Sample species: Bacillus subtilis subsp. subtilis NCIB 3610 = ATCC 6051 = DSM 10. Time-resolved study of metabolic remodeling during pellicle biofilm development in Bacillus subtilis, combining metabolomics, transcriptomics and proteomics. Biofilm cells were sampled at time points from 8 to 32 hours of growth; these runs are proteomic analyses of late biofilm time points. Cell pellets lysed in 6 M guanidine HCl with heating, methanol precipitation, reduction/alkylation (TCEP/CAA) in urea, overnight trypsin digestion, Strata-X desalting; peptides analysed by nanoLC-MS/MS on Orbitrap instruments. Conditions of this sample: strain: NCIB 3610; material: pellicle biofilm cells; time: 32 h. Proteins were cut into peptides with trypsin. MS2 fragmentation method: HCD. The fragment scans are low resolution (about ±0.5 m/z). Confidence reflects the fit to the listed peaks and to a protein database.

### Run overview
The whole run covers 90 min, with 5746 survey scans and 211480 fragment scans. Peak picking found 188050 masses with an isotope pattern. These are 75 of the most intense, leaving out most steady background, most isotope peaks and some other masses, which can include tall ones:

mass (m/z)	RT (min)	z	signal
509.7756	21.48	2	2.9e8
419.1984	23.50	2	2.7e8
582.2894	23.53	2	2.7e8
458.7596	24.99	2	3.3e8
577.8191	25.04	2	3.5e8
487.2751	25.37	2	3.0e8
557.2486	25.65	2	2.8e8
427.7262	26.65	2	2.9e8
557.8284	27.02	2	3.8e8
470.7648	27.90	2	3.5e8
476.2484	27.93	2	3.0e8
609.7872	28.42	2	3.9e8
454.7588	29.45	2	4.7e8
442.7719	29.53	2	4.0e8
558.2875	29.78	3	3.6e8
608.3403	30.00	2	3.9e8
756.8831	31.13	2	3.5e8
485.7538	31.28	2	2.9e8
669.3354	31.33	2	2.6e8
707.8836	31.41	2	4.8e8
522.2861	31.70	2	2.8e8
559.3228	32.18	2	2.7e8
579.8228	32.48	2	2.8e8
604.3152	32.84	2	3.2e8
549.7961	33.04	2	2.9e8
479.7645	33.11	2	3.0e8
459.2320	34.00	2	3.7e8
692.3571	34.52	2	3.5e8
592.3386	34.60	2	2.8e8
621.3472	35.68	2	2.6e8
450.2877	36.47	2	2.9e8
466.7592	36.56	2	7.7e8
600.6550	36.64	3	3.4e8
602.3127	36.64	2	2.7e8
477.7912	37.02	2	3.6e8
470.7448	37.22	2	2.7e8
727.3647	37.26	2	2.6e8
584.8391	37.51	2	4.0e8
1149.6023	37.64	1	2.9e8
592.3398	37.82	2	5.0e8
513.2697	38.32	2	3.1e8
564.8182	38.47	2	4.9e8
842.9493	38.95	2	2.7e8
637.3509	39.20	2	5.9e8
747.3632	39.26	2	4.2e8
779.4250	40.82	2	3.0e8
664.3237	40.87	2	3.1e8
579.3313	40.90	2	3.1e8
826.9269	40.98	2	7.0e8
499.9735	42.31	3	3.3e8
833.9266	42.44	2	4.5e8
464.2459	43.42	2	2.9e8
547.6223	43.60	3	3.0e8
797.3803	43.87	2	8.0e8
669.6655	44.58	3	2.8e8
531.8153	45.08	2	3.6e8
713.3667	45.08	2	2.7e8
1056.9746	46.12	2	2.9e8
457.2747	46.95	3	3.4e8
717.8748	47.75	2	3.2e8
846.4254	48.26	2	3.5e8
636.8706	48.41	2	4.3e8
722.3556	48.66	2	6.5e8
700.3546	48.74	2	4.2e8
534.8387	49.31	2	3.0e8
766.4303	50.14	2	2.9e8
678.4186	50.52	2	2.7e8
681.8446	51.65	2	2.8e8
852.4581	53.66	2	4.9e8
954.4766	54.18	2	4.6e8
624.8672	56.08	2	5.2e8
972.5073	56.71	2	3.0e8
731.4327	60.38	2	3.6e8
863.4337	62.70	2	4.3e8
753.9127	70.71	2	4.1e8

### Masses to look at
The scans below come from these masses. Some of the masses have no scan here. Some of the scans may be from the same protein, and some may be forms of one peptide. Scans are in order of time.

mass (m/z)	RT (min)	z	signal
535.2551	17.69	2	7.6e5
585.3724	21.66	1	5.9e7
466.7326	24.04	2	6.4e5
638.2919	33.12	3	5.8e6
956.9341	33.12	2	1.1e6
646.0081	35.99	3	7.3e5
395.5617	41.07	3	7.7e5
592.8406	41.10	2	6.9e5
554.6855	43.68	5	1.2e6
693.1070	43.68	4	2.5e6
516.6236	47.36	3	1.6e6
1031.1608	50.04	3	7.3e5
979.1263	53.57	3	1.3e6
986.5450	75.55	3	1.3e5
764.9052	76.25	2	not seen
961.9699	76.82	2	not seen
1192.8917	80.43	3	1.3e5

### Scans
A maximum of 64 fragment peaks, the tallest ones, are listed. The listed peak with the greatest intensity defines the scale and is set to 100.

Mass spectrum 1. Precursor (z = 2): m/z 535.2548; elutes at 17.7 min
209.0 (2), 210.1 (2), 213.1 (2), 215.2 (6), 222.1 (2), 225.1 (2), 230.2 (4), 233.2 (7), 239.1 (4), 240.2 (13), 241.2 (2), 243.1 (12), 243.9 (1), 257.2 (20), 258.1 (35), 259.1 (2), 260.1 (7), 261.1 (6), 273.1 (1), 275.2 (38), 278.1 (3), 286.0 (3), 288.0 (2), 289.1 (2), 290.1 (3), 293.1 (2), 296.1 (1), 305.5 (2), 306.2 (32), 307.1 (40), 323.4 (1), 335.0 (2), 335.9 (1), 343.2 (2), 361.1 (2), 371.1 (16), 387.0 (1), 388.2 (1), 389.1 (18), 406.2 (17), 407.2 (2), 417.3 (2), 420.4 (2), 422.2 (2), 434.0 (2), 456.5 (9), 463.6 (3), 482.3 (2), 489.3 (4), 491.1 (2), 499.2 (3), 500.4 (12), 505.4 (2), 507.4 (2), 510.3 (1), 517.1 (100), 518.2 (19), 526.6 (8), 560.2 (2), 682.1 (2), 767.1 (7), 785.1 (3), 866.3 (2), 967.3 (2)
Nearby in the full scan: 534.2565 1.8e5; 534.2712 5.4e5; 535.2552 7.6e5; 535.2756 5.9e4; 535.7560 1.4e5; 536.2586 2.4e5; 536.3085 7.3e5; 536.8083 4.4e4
Peptide: not identified

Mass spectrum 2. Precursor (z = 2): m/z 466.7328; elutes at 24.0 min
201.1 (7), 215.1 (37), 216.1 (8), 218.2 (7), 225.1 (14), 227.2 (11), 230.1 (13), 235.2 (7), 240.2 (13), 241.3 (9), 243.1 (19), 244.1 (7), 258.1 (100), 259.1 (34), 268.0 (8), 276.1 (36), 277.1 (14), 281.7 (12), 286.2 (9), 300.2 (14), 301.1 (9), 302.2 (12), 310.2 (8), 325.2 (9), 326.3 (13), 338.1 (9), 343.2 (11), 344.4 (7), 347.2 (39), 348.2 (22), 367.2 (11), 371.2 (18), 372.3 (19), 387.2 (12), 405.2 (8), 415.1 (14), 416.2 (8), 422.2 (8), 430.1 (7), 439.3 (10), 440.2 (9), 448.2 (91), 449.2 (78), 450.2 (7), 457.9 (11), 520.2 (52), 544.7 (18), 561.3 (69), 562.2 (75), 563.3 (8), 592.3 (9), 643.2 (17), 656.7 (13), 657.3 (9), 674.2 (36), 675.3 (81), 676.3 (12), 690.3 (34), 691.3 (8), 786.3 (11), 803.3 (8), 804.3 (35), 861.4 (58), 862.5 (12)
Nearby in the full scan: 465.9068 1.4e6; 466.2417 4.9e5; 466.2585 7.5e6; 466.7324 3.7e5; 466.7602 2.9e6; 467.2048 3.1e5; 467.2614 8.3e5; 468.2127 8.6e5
Peptide: ELGIDEEK (99%)
Peak identities: 276.1 y2+ | 405.2 y3+ | 520.2 y4+ | 690.3 y6+ | 243.1 b2+ | 300.2 b3+ | 657.3 b6+ | 387.2 y3-H2O+ | 225.1 b2-H2O+ | 215.1 a2+ | 457.9 parent-H2O++ | 691.3 y6+ iso1

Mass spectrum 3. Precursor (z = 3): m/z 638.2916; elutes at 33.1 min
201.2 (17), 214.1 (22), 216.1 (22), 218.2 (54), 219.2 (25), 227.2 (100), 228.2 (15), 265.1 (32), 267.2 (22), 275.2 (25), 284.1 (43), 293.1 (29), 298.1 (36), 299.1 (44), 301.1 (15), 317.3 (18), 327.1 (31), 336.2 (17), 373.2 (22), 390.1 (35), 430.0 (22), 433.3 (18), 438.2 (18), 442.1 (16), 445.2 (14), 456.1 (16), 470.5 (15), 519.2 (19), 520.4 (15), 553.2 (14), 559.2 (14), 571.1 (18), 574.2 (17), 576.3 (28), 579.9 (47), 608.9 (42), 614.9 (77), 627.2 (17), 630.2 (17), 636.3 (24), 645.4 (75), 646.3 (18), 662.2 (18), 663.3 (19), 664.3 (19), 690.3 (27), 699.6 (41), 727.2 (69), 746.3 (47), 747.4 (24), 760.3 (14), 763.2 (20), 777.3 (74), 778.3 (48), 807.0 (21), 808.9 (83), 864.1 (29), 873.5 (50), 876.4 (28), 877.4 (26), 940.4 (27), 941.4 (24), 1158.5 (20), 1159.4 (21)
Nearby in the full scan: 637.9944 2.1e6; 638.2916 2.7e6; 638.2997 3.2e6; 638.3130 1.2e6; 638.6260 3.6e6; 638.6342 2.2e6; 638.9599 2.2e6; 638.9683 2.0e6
Peptide: APEYYMSMGHTAEQVAK (99%)
Peak identities: 218.2 y2+ | 317.3 y3+ | 445.2 y4+ | 574.2 y5+ | 645.4 y6+ | 746.3 y7+ | 442.1 y8++ | 940.4 y9+ | 1158.5 y11+ | 579.9 y11++ | 727.2 y13++ | 808.9 y14++ | 614.9 y16+++ | 298.1 b3+ | 201.2 y2-NH3+ | 299.1 y3-H2O+ | 433.3 y8-H2O++ or a4+ | 646.3 y6+ iso1 | 747.4 y7+ iso1

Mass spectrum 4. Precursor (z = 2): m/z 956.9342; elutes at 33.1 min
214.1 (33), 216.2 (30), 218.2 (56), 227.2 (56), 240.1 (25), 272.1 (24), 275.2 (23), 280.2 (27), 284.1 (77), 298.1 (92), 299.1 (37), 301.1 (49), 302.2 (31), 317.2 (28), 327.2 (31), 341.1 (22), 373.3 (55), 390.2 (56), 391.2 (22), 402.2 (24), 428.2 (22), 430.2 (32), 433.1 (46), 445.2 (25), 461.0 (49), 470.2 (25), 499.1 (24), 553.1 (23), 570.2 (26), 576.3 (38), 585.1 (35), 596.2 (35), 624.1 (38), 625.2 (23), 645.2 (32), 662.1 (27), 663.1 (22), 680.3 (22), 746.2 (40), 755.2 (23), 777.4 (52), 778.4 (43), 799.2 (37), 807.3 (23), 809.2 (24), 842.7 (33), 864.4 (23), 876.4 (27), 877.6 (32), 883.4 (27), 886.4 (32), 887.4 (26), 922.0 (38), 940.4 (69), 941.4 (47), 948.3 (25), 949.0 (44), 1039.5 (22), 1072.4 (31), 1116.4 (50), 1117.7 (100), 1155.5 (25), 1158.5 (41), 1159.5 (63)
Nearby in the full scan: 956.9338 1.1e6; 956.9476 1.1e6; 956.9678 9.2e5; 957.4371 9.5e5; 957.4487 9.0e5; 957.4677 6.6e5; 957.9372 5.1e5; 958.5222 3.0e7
The same neutral mass as scan 3, at another charge and at about the same time. Recurring here: scan 3's b3+, y3+, y4+, y7+, y9+ and y11+.
Peptide: APEYYMSMGHTAEQVAK (99%)
Peak identities: 317.2 y3+ | 445.2 y4+ | 746.2 y7+ | 883.4 y8+ | 940.4 y9+ | 1158.5 y11+ | 298.1 b3+ | 461.0 b4+ | 624.1 b5+ | 755.2 b6+ | 428.2 y4-NH3+ | 280.2 b3-H2O+ | 596.2 a5+ | 645.2 y6+ or y12++ | 941.4 y9+ iso1

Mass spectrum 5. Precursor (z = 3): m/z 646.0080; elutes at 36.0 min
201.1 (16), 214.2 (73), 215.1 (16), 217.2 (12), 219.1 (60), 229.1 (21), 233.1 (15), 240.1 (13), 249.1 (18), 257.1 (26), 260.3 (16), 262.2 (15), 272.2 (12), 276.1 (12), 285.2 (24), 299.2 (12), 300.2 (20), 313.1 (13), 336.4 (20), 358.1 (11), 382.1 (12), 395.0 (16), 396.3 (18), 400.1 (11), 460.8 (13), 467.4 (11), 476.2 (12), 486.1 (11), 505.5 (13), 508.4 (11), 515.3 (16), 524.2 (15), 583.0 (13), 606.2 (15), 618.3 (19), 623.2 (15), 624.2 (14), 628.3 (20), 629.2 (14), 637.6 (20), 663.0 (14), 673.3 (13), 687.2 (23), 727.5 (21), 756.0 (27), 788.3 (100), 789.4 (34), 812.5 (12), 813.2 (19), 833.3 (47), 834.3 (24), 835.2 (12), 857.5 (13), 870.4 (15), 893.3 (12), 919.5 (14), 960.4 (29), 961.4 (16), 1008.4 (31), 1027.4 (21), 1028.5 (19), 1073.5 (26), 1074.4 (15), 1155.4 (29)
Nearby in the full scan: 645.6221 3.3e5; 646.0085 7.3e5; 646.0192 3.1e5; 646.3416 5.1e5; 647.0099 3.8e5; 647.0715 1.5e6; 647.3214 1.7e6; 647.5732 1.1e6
Peptide: VNVNGGAIALGHPLGC[Carbamidomethyl]TGTK (90%)
Peak identities: 623.2 y6+ | 833.3 y8+ | 1027.4 y10+ | 663.0 y13++ | 812.5 y17++ | 214.2 b2+ | 313.1 b3+ | 524.2 b6-NH3+ | 285.2 a3+ | 606.2 y12++ or y6-NH3+ | 834.3 y8+ iso1

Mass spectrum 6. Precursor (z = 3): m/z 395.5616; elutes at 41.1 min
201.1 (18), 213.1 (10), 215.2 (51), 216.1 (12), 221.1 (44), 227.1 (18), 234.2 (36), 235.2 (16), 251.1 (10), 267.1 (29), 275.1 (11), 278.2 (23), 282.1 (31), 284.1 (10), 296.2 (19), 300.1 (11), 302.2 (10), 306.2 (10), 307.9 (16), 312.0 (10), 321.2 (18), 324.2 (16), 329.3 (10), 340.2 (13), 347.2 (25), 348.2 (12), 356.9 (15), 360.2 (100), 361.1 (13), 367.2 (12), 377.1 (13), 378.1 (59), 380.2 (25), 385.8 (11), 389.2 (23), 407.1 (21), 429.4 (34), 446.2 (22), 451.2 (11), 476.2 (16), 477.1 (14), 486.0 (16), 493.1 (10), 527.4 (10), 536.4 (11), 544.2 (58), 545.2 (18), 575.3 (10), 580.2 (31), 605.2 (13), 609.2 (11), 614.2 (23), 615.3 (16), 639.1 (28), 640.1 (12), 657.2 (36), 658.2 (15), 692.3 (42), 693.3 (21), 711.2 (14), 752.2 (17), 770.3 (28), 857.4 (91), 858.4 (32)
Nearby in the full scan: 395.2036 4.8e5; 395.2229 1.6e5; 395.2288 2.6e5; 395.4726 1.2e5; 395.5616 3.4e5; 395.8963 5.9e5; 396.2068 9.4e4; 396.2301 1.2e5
Peptide: LTLSLIHEMK (99%)
Peak identities: 278.2 y2+ | 407.1 y3+ | 544.2 y4+ | 657.2 y5+ | 329.3 y5++ | 770.3 y6+ | 385.8 y6++ | 857.4 y7+ | 429.4 y7++ | 486.0 y8++ | 536.4 y9++ | 215.2 b2+ | 321.2 b6++ | 545.2 y4+ iso1 | 658.2 y5+ iso1 | 858.4 y7+ iso1

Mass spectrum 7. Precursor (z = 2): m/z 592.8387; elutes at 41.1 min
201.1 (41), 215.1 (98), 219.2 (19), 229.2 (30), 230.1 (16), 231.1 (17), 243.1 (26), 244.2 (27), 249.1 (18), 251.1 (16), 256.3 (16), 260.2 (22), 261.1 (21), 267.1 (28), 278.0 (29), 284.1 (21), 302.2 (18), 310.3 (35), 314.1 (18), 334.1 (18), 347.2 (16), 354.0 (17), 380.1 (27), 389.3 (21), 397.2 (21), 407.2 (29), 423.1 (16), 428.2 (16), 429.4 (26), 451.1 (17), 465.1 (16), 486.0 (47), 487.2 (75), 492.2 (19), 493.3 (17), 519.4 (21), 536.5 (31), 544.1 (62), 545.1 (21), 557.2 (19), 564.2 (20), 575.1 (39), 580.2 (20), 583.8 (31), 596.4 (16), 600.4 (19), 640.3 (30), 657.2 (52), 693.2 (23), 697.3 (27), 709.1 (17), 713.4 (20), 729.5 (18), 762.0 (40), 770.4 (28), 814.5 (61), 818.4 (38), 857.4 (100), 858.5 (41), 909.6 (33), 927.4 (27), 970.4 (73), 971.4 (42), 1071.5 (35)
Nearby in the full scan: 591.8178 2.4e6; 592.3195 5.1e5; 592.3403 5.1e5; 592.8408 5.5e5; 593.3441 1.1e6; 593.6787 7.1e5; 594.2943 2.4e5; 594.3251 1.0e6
Same neutral mass as scan 6, in a different charge state and at about the same time. Shared peaks include scan 6's y3+, y4+, y5+, y6+, y7+, y7++, y8++ and y9++.
Peptide: LTLSLIHEMK (99%)
Peak identities: 278.0 y2+ | 407.2 y3+ | 544.1 y4+ | 657.2 y5+ | 770.4 y6+ | 857.4 y7+ | 429.4 y7++ | 970.4 y8+ | 486.0 y8++ | 1071.5 y9+ | 536.5 y9++ | 215.1 b2+ | 640.3 y5-NH3+ | 310.3 b3-H2O+ | 397.2 b4-H2O+ | 583.8 parent-H2O++ | 545.1 y4+ iso1 | 858.5 y7+ iso1 | 971.4 y8+ iso1

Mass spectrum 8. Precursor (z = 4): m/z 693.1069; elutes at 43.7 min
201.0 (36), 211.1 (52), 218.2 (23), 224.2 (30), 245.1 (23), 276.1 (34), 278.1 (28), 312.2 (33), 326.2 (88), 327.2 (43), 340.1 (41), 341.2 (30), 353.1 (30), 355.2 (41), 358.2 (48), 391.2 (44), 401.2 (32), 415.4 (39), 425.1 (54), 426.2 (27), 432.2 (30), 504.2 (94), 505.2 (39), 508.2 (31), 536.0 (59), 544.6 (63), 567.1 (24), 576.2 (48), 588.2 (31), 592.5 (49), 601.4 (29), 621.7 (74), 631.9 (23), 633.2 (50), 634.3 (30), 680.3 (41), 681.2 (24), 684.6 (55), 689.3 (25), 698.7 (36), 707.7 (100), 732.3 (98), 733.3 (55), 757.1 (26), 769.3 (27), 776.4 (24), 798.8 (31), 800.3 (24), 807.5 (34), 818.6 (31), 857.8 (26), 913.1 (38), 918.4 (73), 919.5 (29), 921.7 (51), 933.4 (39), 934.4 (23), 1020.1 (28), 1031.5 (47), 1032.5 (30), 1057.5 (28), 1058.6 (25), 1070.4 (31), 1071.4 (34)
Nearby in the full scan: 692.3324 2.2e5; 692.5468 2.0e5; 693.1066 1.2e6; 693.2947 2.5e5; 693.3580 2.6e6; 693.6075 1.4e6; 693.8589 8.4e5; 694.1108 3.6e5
Peptide: FKDEIVPVEVTVTEIGEDHKPMEK (99%)
Peak identities: 504.2 y4+ | 769.3 y6+ | 1070.4 y9+ | 757.1 y13++ | 807.5 y14++ | 921.7 y16++ | 680.3 y18+++ | 391.2 b3+ | 633.2 b5+ | 732.3 b6+ | 415.4 b7++ | 1057.5 b9+ | 276.1 y2+ or b2+ | 505.2 y4+ iso1 | 733.3 b6+ iso1

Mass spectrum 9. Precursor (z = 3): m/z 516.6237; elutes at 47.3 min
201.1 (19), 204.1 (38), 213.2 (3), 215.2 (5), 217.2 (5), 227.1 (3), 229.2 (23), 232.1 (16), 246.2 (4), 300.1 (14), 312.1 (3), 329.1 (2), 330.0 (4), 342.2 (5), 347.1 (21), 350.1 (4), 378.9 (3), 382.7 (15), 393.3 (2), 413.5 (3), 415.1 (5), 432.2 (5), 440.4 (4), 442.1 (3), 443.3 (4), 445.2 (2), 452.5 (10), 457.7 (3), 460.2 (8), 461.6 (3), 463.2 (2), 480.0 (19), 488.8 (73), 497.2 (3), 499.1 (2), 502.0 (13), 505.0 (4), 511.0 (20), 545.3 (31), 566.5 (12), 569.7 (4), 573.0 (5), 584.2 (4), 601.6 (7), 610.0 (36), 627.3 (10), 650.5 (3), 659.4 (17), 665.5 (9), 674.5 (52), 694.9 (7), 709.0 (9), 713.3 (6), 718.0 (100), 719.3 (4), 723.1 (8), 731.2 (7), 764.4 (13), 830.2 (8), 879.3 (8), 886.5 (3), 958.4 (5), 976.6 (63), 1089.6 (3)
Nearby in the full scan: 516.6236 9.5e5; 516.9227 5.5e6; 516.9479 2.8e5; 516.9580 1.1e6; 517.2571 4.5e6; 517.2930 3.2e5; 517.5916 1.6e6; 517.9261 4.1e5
Peptide: none found

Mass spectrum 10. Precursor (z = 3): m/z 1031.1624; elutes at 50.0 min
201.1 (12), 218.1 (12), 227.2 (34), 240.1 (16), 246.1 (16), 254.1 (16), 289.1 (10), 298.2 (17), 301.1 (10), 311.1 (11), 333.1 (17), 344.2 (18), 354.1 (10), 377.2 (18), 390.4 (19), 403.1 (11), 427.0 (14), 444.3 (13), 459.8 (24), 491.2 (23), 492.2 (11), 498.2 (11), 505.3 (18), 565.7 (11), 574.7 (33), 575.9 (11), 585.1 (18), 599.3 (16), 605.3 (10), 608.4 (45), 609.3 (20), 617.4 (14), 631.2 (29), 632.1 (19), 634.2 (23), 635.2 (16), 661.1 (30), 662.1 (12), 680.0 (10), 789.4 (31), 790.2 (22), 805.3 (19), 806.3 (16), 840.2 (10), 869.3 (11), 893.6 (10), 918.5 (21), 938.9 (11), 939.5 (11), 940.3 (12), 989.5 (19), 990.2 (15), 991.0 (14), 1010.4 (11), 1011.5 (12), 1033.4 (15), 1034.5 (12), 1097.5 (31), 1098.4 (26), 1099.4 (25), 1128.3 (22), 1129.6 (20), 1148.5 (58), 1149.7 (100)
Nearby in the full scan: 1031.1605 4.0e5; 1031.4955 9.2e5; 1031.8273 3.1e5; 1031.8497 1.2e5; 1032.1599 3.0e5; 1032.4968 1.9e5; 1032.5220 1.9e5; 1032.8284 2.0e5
Peptide: RAGGYEGNIDDLIIGC[Carbamidomethyl]ATPEAEQGLNMAR (99%)
Peak identities: 246.1 y2+ | 377.2 y3+ | 491.2 y4+ | 661.1 y6+ | 789.4 y7+ | 989.5 y9+ | 608.4 y11++ | 505.3 b5+ | 634.2 b6+ | 805.3 b8+ | 403.1 b8++ | 1033.4 b10+ | 1148.5 b11+ | 574.7 b11++ | 631.2 b12++ | 938.9 b18++ | 459.8 b9++ or y8++ | 918.5 y8+ or b9+ | 662.1 y6+ iso1 | 1034.5 b10+ iso1

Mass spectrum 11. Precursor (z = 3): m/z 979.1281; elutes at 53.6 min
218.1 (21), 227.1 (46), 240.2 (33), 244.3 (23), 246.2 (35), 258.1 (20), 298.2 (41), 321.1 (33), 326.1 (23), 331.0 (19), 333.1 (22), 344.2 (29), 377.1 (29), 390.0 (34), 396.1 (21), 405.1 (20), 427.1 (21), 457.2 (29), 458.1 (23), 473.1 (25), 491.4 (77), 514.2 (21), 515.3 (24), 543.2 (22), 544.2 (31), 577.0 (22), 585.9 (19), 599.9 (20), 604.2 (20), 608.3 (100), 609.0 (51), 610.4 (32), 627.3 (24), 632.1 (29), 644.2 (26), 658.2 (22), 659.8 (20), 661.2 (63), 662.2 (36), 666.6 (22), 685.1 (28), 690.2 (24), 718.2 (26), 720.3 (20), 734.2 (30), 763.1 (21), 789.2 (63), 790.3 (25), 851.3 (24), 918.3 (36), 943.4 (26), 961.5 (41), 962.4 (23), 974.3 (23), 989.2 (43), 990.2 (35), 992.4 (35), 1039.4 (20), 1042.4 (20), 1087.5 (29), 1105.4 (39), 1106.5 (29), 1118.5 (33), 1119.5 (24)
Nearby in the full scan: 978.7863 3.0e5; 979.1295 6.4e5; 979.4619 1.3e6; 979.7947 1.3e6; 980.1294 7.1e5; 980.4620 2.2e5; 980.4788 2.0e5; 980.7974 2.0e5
Against scan 10, the neutral mass is about 156.10 Da lighter. Recurring here: that scan's y2+, y3+, y4+, y6+, y7+, y9+ and y11++. Shifted by that mass: that scan's b11+ to 992.4 (b10+ here).
Peptide: AGGYEGNIDDLIIGC[Carbamidomethyl]ATPEAEQGLNMAR (90%)
Peak identities: 246.2 y2+ | 377.1 y3+ | 491.4 y4+ | 604.2 y5+ | 661.2 y6+ | 789.2 y7+ | 918.3 y8+ | 989.2 y9+ | 1118.5 y10+ | 608.3 y11++ | 992.4 b10+ | 1105.4 b11+ | 644.2 y6-NH3+ | 632.1 b7-NH3+ | 974.3 b10-H2O+ or b19++ | 1087.5 y20++ or b11-H2O+ | 790.3 y7+ iso1 | 1106.5 b11+ iso1 | 1119.5 y10+ iso1

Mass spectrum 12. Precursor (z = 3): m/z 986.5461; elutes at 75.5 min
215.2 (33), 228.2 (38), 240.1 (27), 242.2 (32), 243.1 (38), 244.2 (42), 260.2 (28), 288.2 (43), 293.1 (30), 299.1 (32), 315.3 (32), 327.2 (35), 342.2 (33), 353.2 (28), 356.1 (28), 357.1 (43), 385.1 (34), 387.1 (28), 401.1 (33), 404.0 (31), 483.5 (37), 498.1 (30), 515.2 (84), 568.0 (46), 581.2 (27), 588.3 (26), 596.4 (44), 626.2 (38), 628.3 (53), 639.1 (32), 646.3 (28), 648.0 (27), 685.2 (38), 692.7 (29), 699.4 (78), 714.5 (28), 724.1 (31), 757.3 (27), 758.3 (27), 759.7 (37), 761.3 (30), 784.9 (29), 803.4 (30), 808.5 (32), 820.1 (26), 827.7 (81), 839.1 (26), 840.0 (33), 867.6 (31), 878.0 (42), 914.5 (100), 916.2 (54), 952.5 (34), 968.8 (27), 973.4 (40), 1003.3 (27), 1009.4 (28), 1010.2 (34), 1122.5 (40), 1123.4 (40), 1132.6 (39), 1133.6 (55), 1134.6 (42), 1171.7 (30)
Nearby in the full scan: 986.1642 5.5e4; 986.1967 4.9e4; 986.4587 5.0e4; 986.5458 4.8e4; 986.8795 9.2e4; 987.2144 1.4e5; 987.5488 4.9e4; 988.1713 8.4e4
Peptide: LAGLQLQDIGLFELNEAFASQAIQVIR (99%)
Peak identities: 288.2 y2+ | 387.1 y3+ | 515.2 y4+ | 628.3 y5+ | 699.4 y6+ | 914.5 y8+ | 1132.6 y10+ | 724.1 y13++ | 1003.3 y18++ | 242.2 b3+ | 596.4 b6+ | 952.5 b9+ | 1009.4 b10+ | 878.0 b16++

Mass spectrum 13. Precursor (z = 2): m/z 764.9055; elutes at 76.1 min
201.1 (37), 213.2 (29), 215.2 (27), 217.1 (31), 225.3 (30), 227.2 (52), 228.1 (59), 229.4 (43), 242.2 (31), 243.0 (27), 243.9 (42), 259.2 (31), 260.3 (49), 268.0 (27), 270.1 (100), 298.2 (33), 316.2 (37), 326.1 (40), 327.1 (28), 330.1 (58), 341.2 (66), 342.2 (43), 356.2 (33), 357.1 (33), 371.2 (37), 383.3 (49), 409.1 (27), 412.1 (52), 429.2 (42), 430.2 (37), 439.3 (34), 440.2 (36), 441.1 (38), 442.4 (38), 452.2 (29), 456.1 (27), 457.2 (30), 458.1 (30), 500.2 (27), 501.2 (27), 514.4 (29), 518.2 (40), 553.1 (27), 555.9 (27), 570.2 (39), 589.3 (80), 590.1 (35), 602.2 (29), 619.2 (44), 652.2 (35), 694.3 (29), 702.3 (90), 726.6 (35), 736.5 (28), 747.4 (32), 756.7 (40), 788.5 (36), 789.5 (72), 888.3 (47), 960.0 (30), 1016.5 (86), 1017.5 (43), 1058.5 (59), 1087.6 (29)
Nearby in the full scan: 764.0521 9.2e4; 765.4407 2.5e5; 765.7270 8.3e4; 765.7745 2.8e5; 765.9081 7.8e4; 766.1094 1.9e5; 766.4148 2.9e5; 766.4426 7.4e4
Peptide: DQIIPISNEEEIK selected as M+1 (30%); VIEVDENGNIIWK (10%)
Another sequence also explains some of the peaks.
Peak identities (first sequence): 260.3 y2+ | 518.2 y4+ | 1058.5 y9+ | 243.9 b2+ | 357.1 b3+ | 242.2 y2-H2O+ | 500.2 y4-H2O+ | 501.2 y4-NH3+ | 452.2 b4-H2O+

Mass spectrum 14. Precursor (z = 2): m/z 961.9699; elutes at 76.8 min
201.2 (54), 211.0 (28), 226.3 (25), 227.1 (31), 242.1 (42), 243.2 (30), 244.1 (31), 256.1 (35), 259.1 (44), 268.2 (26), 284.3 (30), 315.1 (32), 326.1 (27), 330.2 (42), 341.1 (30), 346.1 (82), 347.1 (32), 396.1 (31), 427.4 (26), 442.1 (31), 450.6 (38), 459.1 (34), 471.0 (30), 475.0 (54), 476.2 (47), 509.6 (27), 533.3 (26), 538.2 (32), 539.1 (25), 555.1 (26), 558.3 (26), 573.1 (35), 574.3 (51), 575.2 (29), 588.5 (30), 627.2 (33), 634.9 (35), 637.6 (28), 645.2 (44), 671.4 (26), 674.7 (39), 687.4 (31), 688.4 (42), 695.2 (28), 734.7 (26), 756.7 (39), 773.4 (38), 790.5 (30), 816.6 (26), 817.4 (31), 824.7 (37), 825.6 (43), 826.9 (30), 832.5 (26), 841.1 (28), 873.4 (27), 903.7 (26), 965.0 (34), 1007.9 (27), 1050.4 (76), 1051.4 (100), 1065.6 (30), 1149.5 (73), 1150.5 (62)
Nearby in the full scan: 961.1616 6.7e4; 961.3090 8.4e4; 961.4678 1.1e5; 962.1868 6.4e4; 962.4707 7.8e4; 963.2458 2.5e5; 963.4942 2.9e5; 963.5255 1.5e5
Peptide: unidentified

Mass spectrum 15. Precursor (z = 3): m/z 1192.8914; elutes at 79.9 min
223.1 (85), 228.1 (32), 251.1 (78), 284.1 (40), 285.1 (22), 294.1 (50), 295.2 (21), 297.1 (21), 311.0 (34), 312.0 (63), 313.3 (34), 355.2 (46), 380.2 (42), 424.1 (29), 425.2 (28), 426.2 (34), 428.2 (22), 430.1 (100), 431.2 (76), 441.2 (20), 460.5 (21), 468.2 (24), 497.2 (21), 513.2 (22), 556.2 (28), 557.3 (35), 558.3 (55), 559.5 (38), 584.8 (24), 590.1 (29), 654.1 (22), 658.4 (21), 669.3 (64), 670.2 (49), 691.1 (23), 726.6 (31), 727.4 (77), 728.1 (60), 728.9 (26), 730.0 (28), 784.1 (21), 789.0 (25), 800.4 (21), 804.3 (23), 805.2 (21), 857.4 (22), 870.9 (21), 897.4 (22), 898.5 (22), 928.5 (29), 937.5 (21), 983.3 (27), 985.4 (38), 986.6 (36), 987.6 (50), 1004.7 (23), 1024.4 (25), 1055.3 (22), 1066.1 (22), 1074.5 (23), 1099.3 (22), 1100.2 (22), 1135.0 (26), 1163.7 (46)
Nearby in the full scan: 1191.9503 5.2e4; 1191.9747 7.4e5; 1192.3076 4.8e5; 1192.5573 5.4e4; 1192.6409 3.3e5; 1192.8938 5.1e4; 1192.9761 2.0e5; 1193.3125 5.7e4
Peptide: no confident match

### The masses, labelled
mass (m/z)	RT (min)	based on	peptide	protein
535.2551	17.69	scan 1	unlabelled	-
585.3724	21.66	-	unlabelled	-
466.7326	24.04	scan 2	ELGIDEEK	fadA
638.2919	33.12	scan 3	APEYYMSMGHTAEQVAK	fadA
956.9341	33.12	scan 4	APEYYMSMGHTAEQVAK	fadA
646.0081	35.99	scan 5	VNVNGGAIALGHPLGC[Carbamidomethyl]TGTK	fadA
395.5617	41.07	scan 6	LTLSLIHEMK	fadA
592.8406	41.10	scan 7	LTLSLIHEMK	fadA
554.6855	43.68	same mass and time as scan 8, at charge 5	FKDEIVPVEVTVTEIGEDHKPMEK	fadA
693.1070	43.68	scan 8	FKDEIVPVEVTVTEIGEDHKPMEK	fadA
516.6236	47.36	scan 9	unlabelled	-
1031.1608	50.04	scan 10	RAGGYEGNIDDLIIGC[Carbamidomethyl]ATPEAEQGLNMAR	fadA
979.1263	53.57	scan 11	AGGYEGNIDDLIIGC[Carbamidomethyl]ATPEAEQGLNMAR	fadA
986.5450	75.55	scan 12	LAGLQLQDIGLFELNEAFASQAIQVIR	fadA
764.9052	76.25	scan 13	DQIIPISNEEEIK selected as M+1 (only a guess)	-
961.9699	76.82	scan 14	unlabelled	-
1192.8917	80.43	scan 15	unlabelled	-

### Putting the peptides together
- Scans 2, 3, 4, 5, 6, 7, 8, 10, 11 and 12: 8 peptides of 3-ketoacyl-CoA thiolase (fadA, O32177). These scans cover residues 41-69, 140-156, 185-208 and 301-365 of its 391 residues.